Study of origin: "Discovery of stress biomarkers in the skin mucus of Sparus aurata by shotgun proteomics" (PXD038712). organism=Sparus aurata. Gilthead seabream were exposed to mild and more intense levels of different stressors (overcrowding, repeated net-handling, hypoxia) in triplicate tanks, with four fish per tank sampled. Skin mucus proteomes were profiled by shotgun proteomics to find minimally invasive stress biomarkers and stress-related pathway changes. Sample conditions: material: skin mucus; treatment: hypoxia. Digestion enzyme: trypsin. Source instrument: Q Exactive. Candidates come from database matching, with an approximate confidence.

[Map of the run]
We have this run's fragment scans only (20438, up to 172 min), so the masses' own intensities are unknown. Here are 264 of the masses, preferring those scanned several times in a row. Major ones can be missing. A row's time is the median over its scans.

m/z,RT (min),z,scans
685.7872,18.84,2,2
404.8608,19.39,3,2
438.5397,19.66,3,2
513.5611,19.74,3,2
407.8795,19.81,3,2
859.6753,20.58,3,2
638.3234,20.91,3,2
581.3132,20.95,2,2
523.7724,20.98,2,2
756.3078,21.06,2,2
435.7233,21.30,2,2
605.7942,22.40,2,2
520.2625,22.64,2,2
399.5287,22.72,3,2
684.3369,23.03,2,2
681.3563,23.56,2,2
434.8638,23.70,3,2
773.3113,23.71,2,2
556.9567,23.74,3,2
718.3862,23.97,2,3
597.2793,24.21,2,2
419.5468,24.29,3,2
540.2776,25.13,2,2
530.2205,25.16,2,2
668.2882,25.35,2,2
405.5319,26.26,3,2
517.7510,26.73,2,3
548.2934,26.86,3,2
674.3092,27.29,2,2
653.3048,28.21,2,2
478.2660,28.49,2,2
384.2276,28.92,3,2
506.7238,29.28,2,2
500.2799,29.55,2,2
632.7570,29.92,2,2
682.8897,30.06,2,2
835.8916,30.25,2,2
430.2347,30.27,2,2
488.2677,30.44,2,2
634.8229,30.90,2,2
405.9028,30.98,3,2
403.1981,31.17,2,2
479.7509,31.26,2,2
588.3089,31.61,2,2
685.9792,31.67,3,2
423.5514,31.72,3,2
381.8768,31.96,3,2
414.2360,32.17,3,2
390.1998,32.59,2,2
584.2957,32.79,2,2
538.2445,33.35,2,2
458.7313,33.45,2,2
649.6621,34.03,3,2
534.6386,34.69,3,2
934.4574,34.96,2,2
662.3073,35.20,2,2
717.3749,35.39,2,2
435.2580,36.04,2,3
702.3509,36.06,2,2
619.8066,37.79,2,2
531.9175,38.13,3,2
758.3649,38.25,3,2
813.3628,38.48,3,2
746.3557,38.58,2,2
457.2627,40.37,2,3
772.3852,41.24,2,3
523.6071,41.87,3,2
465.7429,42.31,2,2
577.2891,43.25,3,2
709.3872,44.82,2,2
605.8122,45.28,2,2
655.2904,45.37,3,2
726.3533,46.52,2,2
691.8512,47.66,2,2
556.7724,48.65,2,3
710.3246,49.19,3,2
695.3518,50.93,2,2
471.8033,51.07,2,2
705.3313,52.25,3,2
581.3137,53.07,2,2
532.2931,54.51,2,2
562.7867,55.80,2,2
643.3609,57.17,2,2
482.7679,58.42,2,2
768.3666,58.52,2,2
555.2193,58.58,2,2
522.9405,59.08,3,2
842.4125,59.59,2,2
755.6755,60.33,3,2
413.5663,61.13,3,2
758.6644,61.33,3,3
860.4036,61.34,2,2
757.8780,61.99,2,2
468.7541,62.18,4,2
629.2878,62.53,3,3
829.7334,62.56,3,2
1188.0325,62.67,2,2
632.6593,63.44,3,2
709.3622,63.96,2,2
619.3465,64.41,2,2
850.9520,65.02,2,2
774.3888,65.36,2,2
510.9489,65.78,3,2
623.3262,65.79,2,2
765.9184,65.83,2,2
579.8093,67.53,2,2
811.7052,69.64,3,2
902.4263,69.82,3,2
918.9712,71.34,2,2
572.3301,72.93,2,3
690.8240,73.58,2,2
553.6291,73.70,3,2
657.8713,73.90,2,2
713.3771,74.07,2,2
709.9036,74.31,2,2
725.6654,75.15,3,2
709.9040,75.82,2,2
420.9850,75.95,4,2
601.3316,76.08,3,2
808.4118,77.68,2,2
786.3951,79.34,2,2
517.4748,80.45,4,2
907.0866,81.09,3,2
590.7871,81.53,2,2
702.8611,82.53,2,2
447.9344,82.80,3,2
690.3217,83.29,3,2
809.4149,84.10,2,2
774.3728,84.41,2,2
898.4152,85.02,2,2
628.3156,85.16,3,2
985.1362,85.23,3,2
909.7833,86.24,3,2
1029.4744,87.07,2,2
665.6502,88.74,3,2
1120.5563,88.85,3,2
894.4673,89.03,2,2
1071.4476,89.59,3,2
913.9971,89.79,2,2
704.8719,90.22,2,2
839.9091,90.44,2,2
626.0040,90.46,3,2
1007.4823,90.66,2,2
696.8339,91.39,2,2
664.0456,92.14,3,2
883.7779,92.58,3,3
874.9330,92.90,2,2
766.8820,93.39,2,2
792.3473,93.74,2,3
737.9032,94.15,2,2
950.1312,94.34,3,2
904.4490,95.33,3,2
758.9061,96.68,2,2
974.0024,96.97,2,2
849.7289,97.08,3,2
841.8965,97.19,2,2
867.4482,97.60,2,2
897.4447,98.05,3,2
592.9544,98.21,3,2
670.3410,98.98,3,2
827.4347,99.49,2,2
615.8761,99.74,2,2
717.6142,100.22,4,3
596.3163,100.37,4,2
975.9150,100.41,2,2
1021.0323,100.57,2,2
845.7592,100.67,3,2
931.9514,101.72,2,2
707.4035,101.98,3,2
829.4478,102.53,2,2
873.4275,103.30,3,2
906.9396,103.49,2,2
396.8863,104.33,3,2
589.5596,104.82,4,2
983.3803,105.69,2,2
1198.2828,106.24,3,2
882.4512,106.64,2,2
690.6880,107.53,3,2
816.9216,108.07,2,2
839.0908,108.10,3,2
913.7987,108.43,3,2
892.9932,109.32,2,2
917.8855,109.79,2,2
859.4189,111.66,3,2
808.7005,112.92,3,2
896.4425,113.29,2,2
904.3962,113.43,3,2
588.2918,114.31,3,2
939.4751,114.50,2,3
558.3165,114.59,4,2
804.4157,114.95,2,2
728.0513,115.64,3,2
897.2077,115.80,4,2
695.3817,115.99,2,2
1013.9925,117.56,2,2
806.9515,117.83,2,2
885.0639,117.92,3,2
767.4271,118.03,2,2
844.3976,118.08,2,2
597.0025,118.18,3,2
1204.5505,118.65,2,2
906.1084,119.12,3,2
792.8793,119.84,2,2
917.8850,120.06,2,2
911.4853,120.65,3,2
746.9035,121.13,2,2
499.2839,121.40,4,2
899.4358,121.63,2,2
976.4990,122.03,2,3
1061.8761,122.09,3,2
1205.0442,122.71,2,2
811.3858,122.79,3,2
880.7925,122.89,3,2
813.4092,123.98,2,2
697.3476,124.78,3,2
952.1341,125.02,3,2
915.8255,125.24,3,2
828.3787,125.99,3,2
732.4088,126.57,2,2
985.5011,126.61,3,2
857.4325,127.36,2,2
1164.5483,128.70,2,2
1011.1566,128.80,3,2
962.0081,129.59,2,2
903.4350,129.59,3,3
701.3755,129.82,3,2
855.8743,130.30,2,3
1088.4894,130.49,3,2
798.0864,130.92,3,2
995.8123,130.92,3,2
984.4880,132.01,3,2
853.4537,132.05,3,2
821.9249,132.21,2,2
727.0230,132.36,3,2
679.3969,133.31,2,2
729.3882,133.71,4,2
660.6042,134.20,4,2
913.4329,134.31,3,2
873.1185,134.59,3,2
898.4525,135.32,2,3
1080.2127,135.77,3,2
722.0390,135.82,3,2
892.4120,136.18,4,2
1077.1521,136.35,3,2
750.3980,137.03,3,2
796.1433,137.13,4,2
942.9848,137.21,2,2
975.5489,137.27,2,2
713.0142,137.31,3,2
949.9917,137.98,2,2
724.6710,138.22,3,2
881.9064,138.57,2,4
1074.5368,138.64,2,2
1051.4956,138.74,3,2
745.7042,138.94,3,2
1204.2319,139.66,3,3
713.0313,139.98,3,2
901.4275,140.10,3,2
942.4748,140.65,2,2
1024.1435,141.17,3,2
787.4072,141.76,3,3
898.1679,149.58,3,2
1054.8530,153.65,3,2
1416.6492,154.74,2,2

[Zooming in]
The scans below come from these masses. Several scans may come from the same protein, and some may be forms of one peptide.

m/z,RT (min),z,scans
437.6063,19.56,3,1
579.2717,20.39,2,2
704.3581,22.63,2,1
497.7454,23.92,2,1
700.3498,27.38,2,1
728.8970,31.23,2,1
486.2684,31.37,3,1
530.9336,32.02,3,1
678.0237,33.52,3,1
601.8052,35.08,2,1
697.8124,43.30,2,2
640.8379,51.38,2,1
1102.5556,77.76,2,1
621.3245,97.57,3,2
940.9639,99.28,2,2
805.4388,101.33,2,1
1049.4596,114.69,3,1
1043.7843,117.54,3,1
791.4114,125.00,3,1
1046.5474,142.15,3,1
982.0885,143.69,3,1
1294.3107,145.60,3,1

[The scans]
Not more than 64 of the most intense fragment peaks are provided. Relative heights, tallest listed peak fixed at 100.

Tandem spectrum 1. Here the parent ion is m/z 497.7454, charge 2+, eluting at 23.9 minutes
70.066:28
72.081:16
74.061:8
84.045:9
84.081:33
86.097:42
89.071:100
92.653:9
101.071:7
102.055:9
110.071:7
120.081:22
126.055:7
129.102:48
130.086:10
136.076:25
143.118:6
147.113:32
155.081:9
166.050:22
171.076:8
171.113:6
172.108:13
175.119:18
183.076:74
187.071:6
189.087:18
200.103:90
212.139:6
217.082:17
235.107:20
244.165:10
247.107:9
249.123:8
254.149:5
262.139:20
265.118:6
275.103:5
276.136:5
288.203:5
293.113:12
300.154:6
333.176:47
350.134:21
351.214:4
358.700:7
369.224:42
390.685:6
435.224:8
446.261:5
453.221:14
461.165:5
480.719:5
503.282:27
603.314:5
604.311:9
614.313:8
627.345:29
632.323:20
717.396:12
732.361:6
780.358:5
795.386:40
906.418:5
ID: AQYEGIADK (99%)
Source protein: Keratin 97 (LOC115578798, A0A671TRP5) (or a close relative)
Peak identities: 84.045 is immonium E-H2O, 84.081 is immonium K-NH3, 86.097 is immonium L/I, 101.071 is immonium Q, 102.055 is immonium E, 129.102 is y1-H2O, 130.086 is y1-NH3, 136.076 is immonium Y, 143.118 is internal GI-CO, 147.113 is y1, 171.113 is internal GI, 172.108 is a2, 183.076 is b2-NH3, 187.071 is internal EG, 200.103 is b2, 262.139 is y2, 265.118 is internal YE-CO, 275.103 is internal YE-H2O, 293.113 is internal YE, 300.154 is internal EGI, 333.176 is y3, 350.134 is internal YEG, 446.261 is y4, 453.221 is y8-H2O²⁺, 503.282 is y5, 614.313 is y6-H2O, 632.323 is y6, 795.386 is y7, 906.418 is y8-NH3

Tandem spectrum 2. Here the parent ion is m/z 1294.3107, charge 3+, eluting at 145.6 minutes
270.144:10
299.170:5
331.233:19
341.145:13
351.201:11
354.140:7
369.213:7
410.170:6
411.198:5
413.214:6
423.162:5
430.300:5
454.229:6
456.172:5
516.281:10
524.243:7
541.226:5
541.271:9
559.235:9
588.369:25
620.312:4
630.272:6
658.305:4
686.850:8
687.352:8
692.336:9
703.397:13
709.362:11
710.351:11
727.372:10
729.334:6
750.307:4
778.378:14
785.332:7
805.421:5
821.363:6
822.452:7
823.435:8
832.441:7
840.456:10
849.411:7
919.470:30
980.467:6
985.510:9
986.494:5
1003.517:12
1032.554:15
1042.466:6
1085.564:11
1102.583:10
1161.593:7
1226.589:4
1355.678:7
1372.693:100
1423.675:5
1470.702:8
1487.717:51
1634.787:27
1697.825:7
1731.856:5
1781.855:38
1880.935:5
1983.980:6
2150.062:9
ID: GLQNQSVLYVQDSLDAPATVFFDPNELSEDGTVALK (99%)
Source protein: Prolyl endopeptidase (LOC115579481, A0A671VWZ2)
Peak identities: 270.144 is internal PAT, 299.170 is b3, 331.233 is y3, 341.145 is internal PNE, 369.213 is internal PATV, 410.170 is internal FFD, 413.214 is b4, 430.300 is y4, 454.229 is internal PNEL, 456.172 is internal DPNE, 516.281 is internal PATVF, 524.243 is b5-NH3, 541.271 is b5, 588.369 is y6, 686.850 is y13²⁺, 687.352 is y13²⁺ M+1, 703.397 is y7, 709.362 is b7-H2O, 710.351 is b7-NH3, 727.372 is b7, 822.452 is b8-H2O, 823.435 is b8-NH3, 832.441 is y8, 840.456 is b8, 919.470 is y9, 985.510 is b9-H2O, 986.494 is b9-NH3, 1003.517 is b9, 1032.554 is y10, 1085.564 is b10-NH3, 1102.583 is b10, 1161.593 is y11, 1355.678 is y13-NH3, 1372.693 is y13, 1470.702 is y14-NH3, 1487.717 is y14, 1634.787 is y15, 1731.856 is b16, 1781.855 is y16, 1880.935 is y17, 2150.062 is y20

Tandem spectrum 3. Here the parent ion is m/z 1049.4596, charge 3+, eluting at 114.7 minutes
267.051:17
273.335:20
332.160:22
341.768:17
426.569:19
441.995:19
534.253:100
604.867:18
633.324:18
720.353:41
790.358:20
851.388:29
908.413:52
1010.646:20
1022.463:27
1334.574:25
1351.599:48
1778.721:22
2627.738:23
ID: VSYASDGLDGM(+15.99)AGSFYGVGGTNNGMSVSGNEK isolated at M+2 (60%) or something else (40%)
Source protein: Keratin 97 (LOC115578798, A0A671TRP5) (or a close relative), if the peptide is right
Peak identities: 332.160 is b3-H2O, 534.253 is y5, 633.324 is y6, 720.353 is y7, 851.388 is y8, 908.413 is b9, 1022.463 is y10, 1334.574 is y14-NH3, 1351.599 is y14

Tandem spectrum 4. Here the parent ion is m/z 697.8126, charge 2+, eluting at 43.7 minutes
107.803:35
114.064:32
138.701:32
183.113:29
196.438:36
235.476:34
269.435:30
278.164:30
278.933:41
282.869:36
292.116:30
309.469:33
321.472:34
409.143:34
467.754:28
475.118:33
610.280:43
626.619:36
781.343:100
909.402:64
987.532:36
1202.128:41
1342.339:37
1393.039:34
ID: VWAEYDPAAC(+57.02)GR (55%) or something else (45%)
Source protein: Voltage-dependent N-type calcium channel subunit alpha (CACNA1B, A0A671YXV9), if the peptide is right
Peak identities: 909.402 is y8

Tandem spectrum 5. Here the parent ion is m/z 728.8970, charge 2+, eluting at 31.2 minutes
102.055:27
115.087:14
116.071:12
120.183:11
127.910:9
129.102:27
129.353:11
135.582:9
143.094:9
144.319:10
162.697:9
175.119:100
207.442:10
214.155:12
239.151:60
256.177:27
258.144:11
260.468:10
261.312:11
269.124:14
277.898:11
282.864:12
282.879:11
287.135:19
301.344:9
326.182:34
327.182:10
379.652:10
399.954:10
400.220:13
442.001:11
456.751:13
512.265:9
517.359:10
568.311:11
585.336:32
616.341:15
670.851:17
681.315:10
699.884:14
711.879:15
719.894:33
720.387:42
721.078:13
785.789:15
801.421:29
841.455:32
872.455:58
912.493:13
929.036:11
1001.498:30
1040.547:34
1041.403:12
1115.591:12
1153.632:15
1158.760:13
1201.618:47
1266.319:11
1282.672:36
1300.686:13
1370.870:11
ID: VRSLEAANAQLER (99%)
Source protein: Keratin 97 (LOC115578798, A0A671TRP5) (or a close relative)
Peak identities: 102.055 is immonium E, 175.119 is y1, 239.151 is b2-NH3, 256.177 is b2, 287.135 is y2-NH3, 326.182 is b3-NH3, 400.220 is y3-NH3, 456.751 is b9²⁺, 512.265 is b10-NH3²⁺, 568.311 is b5-NH3, 585.336 is b5, 616.341 is y5, 670.851 is y12-NH3²⁺, 719.894 is prec-H2O²⁺, 720.387 is prec-NH3²⁺, 801.421 is y7, 841.455 is b8, 872.455 is y8, 912.493 is b9, 1001.498 is y9, 1040.547 is b10, 1153.632 is b11, 1201.618 is y11, 1282.672 is b12

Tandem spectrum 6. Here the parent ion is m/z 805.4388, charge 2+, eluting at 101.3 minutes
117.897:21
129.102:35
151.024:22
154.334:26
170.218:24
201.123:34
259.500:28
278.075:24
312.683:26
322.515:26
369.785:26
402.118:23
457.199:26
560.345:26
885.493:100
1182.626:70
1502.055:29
ID: LSLNPAEPVTVWQR (60%) or something else (40%)
Source protein: ADP-dependent glucokinase (ADPGK, A0A671WY91), if the peptide is right
Peak identities: 201.123 is b2, 885.493 is y7, 1182.626 is y10

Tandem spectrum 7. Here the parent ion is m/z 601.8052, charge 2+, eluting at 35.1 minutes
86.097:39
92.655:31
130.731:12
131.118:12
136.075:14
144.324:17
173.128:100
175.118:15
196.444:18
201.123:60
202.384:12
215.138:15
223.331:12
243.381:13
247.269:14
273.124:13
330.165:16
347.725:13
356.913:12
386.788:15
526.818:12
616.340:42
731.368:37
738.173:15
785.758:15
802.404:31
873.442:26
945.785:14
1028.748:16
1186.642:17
ID: SLEAAN(+0.98)AQLER (99%)
Source protein: Keratin 97 (LOC115578798, A0A671TRP5) (or a close relative)
Peak identities: 86.097 is immonium L/I, 173.128 is a2, 175.118 is y1, 201.123 is b2, 330.165 is b3, 616.340 is y5, 731.368 is y6, 802.404 is y7, 873.442 is y8

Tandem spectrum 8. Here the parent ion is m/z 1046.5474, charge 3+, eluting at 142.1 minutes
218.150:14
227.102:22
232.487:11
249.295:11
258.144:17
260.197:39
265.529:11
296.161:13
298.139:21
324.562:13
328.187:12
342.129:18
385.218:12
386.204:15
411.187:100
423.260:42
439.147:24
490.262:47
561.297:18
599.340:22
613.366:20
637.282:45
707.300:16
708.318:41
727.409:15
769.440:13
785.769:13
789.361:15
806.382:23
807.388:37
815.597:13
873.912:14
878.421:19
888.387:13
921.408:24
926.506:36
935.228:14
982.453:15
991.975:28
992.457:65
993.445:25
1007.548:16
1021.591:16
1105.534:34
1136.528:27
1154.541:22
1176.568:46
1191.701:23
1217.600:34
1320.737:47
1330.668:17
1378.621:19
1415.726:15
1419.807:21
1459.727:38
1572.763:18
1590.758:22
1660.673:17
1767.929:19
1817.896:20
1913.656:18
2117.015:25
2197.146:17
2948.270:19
ID: VLDDLTTTRSDLEMQVEGLKEELVYLK (90%)
Source protein: Keratin 97 (LOC115578798, A0A671TRP5) (or a close relative)
Peak identities: 260.197 is y2, 328.187 is b3, 423.260 is y3, 1021.591 is y8, 1191.701 is y10, 1217.600 is b11, 1320.737 is y11, 1419.807 is y12, 1459.727 is b13, 1572.763 is b14-H2O, 1590.758 is b14, 1817.896 is b16
Likely interfering peptide: YTAPAVC(+57.02)FMIPPTDPEAVAIADNMASQQK/3 at m/z 1046.16, with 490.262 is y4, 561.297 is y5, 806.382 is y7, 921.408 is y8, 1105.534 is y10, 1154.541 is b10, 1176.568 is y11

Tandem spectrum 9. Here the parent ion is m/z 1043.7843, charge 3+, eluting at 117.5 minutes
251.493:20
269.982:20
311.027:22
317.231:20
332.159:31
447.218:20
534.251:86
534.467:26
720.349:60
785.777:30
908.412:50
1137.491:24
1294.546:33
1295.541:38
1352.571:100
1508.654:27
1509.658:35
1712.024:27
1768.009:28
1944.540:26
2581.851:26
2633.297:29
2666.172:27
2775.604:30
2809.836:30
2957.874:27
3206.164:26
ID: VSYASDGLDGMAGSFYGVGGTNN(+0.98)GMSVSGNEK (80%) or VSYASDGLDGMAGSFYGVGGTN(+0.98)NGMSVSGNEK (5%)
Source protein: Keratin 97 (LOC115578798, A0A671TRP5) (or a close relative)
Peak identities (best match): 332.159 is b3-H2O, 447.218 is y4, 534.251 is y5, 720.349 is y7, 908.412 is b9, 1137.491 is y11, 1295.541 is y13, 1352.571 is y14, 1508.654 is y16, 1509.658 is y16 M+1

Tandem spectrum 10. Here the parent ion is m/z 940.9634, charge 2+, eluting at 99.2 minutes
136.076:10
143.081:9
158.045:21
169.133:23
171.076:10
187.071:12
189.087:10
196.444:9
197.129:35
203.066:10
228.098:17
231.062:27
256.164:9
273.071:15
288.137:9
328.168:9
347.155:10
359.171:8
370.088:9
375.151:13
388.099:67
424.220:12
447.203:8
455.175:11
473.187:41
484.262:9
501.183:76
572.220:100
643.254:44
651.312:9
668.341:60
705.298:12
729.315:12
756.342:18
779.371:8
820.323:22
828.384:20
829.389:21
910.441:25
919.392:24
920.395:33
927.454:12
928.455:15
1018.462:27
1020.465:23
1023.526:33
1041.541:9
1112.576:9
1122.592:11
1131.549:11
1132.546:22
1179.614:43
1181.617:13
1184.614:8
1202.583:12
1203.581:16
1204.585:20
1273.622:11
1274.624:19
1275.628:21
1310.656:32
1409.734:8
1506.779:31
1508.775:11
ID: STGEPVMGVINQPFNYK (99%)
Source protein: Inositol polyphosphate-1-phosphatase (INPP1, A0A671U2H8)
Peak identities: 136.076 is immonium Y, 171.076 is b2-H2O, 189.087 is b2, 228.098 is b3-H2O, 288.137 is internal VMG, 328.168 is internal PVM, 347.155 is a4, 359.171 is internal PFN, 375.151 is b4, 424.220 is y3, 484.262 is internal PVMGV, 651.312 is y5-NH3, 668.341 is y5, 779.371 is y6-NH3, 910.441 is y7, 1023.526 is y8, 1122.592 is y9, 1179.614 is y10, 1409.734 is y12, 1506.779 is y13

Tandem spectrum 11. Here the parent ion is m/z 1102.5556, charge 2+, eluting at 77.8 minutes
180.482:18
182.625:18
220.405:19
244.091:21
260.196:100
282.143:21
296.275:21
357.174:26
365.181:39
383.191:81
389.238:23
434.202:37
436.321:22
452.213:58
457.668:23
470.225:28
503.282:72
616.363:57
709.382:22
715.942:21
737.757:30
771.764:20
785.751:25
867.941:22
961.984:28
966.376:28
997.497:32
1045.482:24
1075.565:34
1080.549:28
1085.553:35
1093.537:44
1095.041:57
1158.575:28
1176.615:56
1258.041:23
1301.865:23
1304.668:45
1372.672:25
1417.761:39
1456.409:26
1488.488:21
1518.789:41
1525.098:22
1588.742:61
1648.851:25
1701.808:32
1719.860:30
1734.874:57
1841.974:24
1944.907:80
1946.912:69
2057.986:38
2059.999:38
ID: (-17.03)-QVATSSETLQTSRSEINELK (99%)
Source protein: Keratin 97 (LOC115578798, A0A671TRP5) (or a close relative)
Peak identities: 244.091 is internal NE, 260.196 is y2, 282.143 is b3, 357.174 is internal EIN, 365.181 is b4-H2O, 383.191 is b4, 389.238 is y3, 452.213 is b5-H2O, 470.225 is b5, 503.282 is y4, 616.363 is y5, 709.382 is y12²⁺, 867.941 is y15²⁺, 961.984 is y17²⁺, 997.497 is y18²⁺, 1075.565 is y9, 1093.537 is prec-H2O²⁺, 1176.615 is y10, 1304.668 is y11, 1372.672 is b13, 1417.761 is y12, 1518.789 is y13, 1588.742 is b15, 1701.808 is b16, 1734.874 is y15, 1944.907 is b18, 2057.986 is b19

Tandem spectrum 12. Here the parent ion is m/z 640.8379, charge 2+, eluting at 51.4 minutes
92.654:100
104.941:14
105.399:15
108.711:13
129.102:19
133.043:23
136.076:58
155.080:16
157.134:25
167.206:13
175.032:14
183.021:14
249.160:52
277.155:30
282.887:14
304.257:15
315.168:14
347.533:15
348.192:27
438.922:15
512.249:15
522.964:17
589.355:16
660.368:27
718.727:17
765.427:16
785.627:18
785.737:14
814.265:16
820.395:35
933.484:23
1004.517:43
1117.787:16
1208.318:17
ID: YLAIC(+57.02)EDLRK (90%)
Source protein: Keratin 97 (LOC115578798, A0A671TRP5) (or a close relative)
Peak identities: 129.102 is y1-H2O, 133.043 is immonium C(cam), 136.076 is immonium Y, 249.160 is a2, 277.155 is b2, 348.192 is b3, 660.368 is y5, 820.395 is y6, 933.484 is y7, 1004.517 is y8

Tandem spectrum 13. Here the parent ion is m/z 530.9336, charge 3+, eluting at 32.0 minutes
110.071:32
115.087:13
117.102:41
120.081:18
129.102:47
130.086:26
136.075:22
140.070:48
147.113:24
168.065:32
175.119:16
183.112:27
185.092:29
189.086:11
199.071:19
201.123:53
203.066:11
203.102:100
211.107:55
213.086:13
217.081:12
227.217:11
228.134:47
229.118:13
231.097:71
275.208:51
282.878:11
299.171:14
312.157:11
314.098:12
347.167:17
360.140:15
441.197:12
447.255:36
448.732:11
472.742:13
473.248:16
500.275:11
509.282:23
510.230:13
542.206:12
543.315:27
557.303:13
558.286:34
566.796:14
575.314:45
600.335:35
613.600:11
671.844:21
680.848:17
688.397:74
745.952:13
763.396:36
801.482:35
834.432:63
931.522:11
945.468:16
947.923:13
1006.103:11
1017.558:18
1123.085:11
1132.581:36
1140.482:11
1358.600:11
ID: TEEVDSEIIQGDKK (99%)
Source protein: Keratin 97 (LOC115578798, A0A671TRP5) (or a close relative)
Peak identities: 129.102 is y1-H2O, 130.086 is y1-NH3, 147.113 is y1, 189.086 is internal SE-CO, 199.071 is internal SE-H2O, 201.123 is internal EV-CO, 203.066 is internal DS, 203.102 is a2, 211.107 is internal EV-H2O, 213.086 is b2-H2O, 217.081 is internal SE, 229.118 is internal EV, 231.097 is b2, 275.208 is y2, 360.140 is b3, 441.197 is b4-H2O, 447.255 is y4, 500.275 is y9-H2O²⁺, 509.282 is y9²⁺, 557.303 is y5-H2O, 558.286 is y5-NH3, 566.796 is y10²⁺, 575.314 is y5, 671.844 is y12-H2O²⁺, 680.848 is y12²⁺, 688.397 is y6, 801.482 is y7, 1017.558 is y9, 1132.581 is y10
Likely interfering peptide: VQAYGPGLEK/2 at m/z 531.29, with 228.134 is b2, 299.171 is b3, 543.315 is y5, 600.335 is y6, 763.396 is y7, 834.432 is y8

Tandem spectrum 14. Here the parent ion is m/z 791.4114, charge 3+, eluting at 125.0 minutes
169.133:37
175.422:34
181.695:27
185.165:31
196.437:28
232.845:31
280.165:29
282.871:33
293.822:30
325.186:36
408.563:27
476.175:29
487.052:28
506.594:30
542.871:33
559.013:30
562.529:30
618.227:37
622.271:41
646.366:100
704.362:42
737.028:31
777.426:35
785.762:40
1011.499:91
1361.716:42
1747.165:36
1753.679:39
ID: HNGAQNLYIPVTMSSIPVFQR (60%) or something else (40%)
Source protein: Neutral alpha-glucosidase AB (GANAB, A0A671WPC5), if the peptide is right
Peak identities: 622.271 is b6, 646.366 is y5, 1011.499 is b9, 1361.716 is y12

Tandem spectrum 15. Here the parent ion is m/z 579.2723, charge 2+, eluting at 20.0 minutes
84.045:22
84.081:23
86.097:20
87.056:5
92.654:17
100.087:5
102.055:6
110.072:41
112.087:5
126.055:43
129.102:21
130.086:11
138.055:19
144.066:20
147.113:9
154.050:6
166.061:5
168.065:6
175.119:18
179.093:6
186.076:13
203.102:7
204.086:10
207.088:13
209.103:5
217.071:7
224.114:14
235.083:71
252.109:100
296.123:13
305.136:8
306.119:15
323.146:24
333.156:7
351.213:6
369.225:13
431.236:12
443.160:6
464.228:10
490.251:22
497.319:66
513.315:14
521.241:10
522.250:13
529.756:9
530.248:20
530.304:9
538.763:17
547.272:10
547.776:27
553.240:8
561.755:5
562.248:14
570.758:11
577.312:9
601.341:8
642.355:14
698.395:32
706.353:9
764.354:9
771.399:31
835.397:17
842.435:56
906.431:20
ID: NHAEELAAM(+15.99)R (99%)
Source protein: Keratin 97 (LOC115578798, A0A671TRP5) (or a close relative)
Peak identities: 84.045 is immonium E-H2O, 86.097 is immonium L/I, 87.056 is a1, 102.055 is immonium E, 110.072 is immonium H, 112.087 is immonium R-NH3, 175.119 is y1, 224.114 is a2, 235.083 is b2-NH3, 252.109 is b2, 305.136 is b3-H2O, 306.119 is b3-NH3, 323.146 is b3, 464.228 is y4, 490.251 is y9-CH4SO²⁺, 513.315 is y5-CH4SO, 522.250 is y9²⁺, 547.272 is prec-CH4SO²⁺, 570.758 is prec-NH3²⁺, 577.312 is y5, 642.355 is y6-CH4SO, 706.353 is y6, 771.399 is y7-CH4SO, 835.397 is y7, 842.435 is y8-CH4SO, 906.431 is y8

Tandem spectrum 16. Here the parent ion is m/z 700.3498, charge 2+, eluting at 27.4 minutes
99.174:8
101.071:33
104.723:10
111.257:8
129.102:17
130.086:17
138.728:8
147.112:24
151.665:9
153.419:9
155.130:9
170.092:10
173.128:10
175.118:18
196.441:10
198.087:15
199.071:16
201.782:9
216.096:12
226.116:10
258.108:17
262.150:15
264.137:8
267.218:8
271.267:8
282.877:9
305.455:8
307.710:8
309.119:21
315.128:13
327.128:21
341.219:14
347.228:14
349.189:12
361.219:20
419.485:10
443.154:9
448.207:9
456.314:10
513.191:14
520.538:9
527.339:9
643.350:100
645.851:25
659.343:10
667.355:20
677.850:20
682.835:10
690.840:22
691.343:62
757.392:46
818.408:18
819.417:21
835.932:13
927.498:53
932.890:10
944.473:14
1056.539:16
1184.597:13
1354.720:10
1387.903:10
ID: QSQEGLNPNAVSR (99%)
Source protein: Zgc:100868 (A0A671XQY2)
Peak identities: 101.071 is a1, 175.118 is y1, 198.087 is b2-H2O, 199.071 is b2-NH3, 216.096 is b2, 258.108 is internal QE, 262.150 is y2, 315.128 is internal QEG, 327.128 is b3-NH3, 361.219 is y3, 513.191 is b5-NH3, 643.350 is y6, 691.343 is prec-H2O²⁺, 757.392 is y7, 927.498 is y9, 1056.539 is y10, 1184.597 is y11

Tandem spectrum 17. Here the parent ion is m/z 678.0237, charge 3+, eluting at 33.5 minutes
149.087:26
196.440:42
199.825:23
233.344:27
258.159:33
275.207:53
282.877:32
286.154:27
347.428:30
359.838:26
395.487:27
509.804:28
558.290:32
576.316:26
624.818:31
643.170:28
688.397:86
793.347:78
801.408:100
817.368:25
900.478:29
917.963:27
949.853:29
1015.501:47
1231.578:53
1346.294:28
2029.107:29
Compared with scan 13, this peptide measures about 441.27 Da heavier. The peaks in common include scan 13's y2 and y6. Shifted by that mass: scan 13's b3 to 801.408 (b7 here).
ID: VVSRTEEVDSEIIQGDKK (90%)
Source protein: Keratin 97 (LOC115578798, A0A671TRP5) (or a close relative)
Peak identities: 275.207 is y2, 558.290 is y5-NH3, 688.397 is y6, 801.408 is b7, 900.478 is b8, 1015.501 is b9, 1231.578 is b11

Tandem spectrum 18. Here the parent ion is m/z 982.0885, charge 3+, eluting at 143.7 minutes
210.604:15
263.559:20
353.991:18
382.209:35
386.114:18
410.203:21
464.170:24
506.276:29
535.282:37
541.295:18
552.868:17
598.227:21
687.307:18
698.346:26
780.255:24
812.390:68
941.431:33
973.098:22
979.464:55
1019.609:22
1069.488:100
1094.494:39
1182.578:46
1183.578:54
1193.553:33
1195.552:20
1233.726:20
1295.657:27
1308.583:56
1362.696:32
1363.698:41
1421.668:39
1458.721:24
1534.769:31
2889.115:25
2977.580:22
ID: QNC(+57.02)FDDFQC(+57.02)AAEYLIQENYTTASR (90%)
Source protein: Prolyl endopeptidase (LOC115579481, A0A671VWZ2)
Peak identities: 386.114 is b3-NH3, 535.282 is y5, 698.346 is y6, 780.255 is b6, 812.390 is y7, 941.431 is y8, 1069.488 is y9, 1182.578 is y10, 1183.578 is y10 M+1, 1295.657 is y11, 1458.721 is y12
Likely interfering peptide: EAGGILLDVDGGPFDLMSR/2 at m/z 981.48, with 506.276 is y4, 541.295 is b6, 979.464 is y9, 1094.494 is y10, 1193.553 is y11, 1308.583 is y12, 1421.668 is y13

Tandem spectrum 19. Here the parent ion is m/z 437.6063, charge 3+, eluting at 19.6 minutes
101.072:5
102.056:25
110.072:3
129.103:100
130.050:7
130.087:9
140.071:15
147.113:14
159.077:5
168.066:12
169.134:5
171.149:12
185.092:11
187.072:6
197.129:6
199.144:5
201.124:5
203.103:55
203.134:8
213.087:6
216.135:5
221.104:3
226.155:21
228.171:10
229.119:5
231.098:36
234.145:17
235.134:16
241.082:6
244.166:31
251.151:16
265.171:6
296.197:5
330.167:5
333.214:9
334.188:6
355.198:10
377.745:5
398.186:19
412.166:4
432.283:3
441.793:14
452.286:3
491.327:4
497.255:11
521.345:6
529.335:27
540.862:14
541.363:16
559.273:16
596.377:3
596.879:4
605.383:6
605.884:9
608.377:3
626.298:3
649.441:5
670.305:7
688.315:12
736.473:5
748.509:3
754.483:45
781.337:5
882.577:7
ID: TEVVKPKPVVSK (99%)
Source protein: Keratin 97 (LOC115578798, A0A671TRP5) (or a close relative)
Peak identities: 102.056 is immonium E, 129.103 is y1-H2O, 130.087 is y1-NH3, 147.113 is y1, 203.103 is a2, 213.087 is b2-H2O, 216.135 is y2-H2O, 231.098 is b2, 234.145 is y2, 265.171 is y5²⁺, 296.197 is internal PVV, 330.167 is b3, 333.214 is y3, 377.745 is y7²⁺, 432.283 is y4, 441.793 is y8²⁺, 491.327 is y9²⁺, 521.345 is internal PKPVV, 529.335 is y5, 540.862 is y10²⁺, 541.363 is y10²⁺ M+1, 596.377 is y11-H2O²⁺, 596.879 is y11-H2O²⁺ M+1, 605.383 is y11²⁺, 605.884 is y11²⁺ M+1, 608.377 is internal PKPVVS, 736.473 is y7-H2O, 754.483 is y7, 882.577 is y8
Likely interfering peptide: LHM(+15.99)VEEGEEPK/3 at m/z 438.54, with 244.166 is y2, 251.151 is b2, 398.186 is b3, 497.255 is b4, 559.273 is y5, 626.298 is b5, 688.315 is y6

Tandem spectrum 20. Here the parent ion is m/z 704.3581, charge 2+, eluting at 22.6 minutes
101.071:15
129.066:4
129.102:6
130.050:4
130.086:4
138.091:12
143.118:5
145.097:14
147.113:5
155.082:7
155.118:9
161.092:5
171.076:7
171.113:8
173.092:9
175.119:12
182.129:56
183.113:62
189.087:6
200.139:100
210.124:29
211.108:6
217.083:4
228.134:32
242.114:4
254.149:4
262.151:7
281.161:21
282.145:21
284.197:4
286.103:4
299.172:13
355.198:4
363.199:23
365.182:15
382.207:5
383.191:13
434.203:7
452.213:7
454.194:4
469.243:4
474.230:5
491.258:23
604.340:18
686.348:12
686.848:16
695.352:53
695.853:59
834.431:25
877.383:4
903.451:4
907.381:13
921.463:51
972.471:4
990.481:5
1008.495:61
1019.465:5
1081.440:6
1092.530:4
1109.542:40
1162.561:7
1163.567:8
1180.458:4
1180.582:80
ID: QVATSSETLQTSR (99%)
Source protein: Keratin 97 (LOC115578798, A0A671TRP5) (or a close relative)
Peak identities: 101.071 is a1, 143.118 is internal VA-CO, 145.097 is internal AT-CO, 155.082 is internal AT-H2O, 161.092 is internal TS-CO, 171.076 is internal TS-H2O, 171.113 is internal VA, 173.092 is internal AT, 175.119 is y1, 189.087 is internal TS, 200.139 is a2, 210.124 is b2-H2O, 211.108 is b2-NH3, 217.083 is internal SE, 228.134 is b2, 262.151 is y2, 281.161 is b3-H2O, 282.145 is b3-NH3, 299.172 is b3, 363.199 is y3, 382.207 is b4-H2O, 383.191 is b4-NH3, 469.243 is b5-H2O, 474.230 is y4-NH3, 491.258 is y4, 604.340 is y5, 695.352 is prec-H2O²⁺, 695.853 is prec-H2O²⁺ M+1, 834.431 is y7, 903.451 is y8-H2O, 921.463 is y8, 990.481 is y9-H2O, 1008.495 is y9, 1109.542 is y10, 1162.561 is y11-H2O, 1163.567 is y11-H2O M+1, 1180.582 is y11

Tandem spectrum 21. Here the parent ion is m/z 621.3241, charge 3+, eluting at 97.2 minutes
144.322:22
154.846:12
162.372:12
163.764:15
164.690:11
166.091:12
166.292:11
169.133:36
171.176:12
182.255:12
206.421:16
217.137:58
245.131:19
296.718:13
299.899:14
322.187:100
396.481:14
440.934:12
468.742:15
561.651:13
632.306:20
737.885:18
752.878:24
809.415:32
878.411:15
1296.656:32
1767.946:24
ID: LMLQIDNGRLAAEDFR (90%)
Source protein: Keratin 97 (LOC115578798, A0A671TRP5) (or a close relative)
Peak identities: 217.137 is a2, 245.131 is b2, 322.187 is y2, 632.306 is y11²⁺, 752.878 is y13²⁺, 809.415 is y14²⁺

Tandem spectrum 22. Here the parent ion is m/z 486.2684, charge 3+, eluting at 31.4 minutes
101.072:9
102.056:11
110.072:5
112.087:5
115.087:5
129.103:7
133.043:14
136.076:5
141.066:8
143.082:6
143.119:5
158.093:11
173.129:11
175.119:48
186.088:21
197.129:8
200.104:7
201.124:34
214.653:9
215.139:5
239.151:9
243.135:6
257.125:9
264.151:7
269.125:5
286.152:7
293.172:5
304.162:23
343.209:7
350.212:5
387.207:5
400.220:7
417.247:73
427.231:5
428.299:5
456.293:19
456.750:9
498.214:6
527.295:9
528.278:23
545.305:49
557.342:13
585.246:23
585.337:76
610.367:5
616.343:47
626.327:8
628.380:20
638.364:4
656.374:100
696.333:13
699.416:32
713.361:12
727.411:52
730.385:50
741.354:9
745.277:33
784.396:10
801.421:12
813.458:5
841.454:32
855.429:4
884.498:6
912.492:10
Same neutral mass as scan 5, in a different charge state and at about the same time. The peaks in common include that scan's b5, b8, b9, b9²⁺, y1, y5 and y7.
ID: VRSLEAANAQLER (99%)
Source protein: Keratin 97 (LOC115578798, A0A671TRP5) (or a close relative)
Peak identities: 101.072 is immonium Q, 102.056 is immonium E, 112.087 is immonium R-NH3, 115.087 is internal AA-CO, 143.082 is internal AA, 158.093 is y1-NH3, 173.129 is internal SL-CO, 175.119 is y1, 186.088 is internal AN, 200.104 is internal AQ, 201.124 is internal SL, 215.139 is internal LE-CO, 239.151 is b2-NH3, 243.135 is internal LE, 257.125 is internal AAN, 264.151 is y4-H2O²⁺, 286.152 is y2-H2O, 293.172 is b5²⁺, 304.162 is y2, 343.209 is b3, 400.220 is y3-NH3, 417.247 is y3, 427.231 is internal NAQL, 428.299 is a4, 456.293 is b4, 456.750 is b9²⁺, 527.295 is y4-H2O, 528.278 is y4-NH3, 545.305 is y4, 557.342 is a5, 585.337 is b5, 616.343 is y5, 628.380 is a6, 638.364 is b6-H2O, 656.374 is b6, 699.416 is a7, 713.361 is y6-NH3, 727.411 is b7, 730.385 is y6, 784.396 is y7-NH3, 801.421 is y7, 813.458 is a8, 841.454 is b8, 855.429 is y8-NH3, 884.498 is a9, 912.492 is b9

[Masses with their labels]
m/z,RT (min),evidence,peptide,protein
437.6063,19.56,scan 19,TEVVKPKPVVSK,Keratin 97 (A0A671TRP5) (or a close relative)
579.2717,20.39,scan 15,NHAEELAAM(+15.99)R,Keratin 97 (A0A671TRP5) (or a close relative)
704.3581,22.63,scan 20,QVATSSETLQTSR,Keratin 97 (A0A671TRP5) (or a close relative)
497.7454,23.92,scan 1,AQYEGIADK,Keratin 97 (A0A671TRP5) (or a close relative)
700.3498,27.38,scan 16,QSQEGLNPNAVSR,Zgc:100868 (A0A671XQY2)
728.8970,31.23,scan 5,VRSLEAANAQLER,Keratin 97 (A0A671TRP5) (or a close relative)
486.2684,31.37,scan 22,VRSLEAANAQLER,Keratin 97 (A0A671TRP5) (or a close relative)
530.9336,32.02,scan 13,TEEVDSEIIQGDKK,Keratin 97 (A0A671TRP5) (or a close relative)
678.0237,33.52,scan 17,VVSRTEEVDSEIIQGDKK,Keratin 97 (A0A671TRP5) (or a close relative)
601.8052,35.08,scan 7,SLEAAN(+0.98)AQLER,Keratin 97 (A0A671TRP5) (or a close relative)
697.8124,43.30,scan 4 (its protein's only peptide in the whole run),VWAEYDPAAC(+57.02)GR (uncertain),"CACNA1B, if the peptide is right (rests on one peptide)"
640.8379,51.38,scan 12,YLAIC(+57.02)EDLRK,Keratin 97 (A0A671TRP5) (or a close relative)
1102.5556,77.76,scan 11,(-17.03)-QVATSSETLQTSRSEINELK,Keratin 97 (A0A671TRP5) (or a close relative)
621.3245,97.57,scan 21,LMLQIDNGRLAAEDFR,Keratin 97 (A0A671TRP5) (or a close relative)
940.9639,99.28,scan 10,STGEPVMGVINQPFNYK,INPP1
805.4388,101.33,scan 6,LSLNPAEPVTVWQR (uncertain),"ADPGK, if the peptide is right"
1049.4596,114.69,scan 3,VSYASDGLDGM(+15.99)AGSFYGVGGTNNGMSVSGNEK isolated at M+2 (uncertain),"Keratin 97 (A0A671TRP5) (or a close relative), if the peptide is right"
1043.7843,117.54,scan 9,VSYASDGLDGMAGSFYGVGGTNN(+0.98)GMSVSGNEK (site uncertain),Keratin 97 (A0A671TRP5) (or a close relative)
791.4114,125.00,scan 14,HNGAQNLYIPVTMSSIPVFQR (uncertain),"GANAB, if the peptide is right"
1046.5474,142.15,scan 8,VLDDLTTTRSDLEMQVEGLKEELVYLK,Keratin 97 (A0A671TRP5) (or a close relative)
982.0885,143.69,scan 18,QNC(+57.02)FDDFQC(+57.02)AAEYLIQENYTTASR,Prolyl endopeptidase (A0A671VWZ2)
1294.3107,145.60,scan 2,GLQNQSVLYVQDSLDAPATVFFDPNELSEDGTVALK,Prolyl endopeptidase (A0A671VWZ2)

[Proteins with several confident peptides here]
- Scans 1, 5, 7, 8, 9, 11, 12, 13, 15, 17, 19, 20, 21 and 22: 13 peptides of Keratin 97 (LOC115578798, A0A671TRP5). These scans cover residues 38-69, 86-98, 117-126, 138-153, 176-202, 204-213, 242-250, 269-288, 388-399 and 413-430 of its 430 residues. Scan 3 may belong here too.
- Scans 2 and 18: 2 peptides of Prolyl endopeptidase (LOC115579481, A0A671VWZ2). These scans cover residues 93-128 and 524-547 of its 710 residues.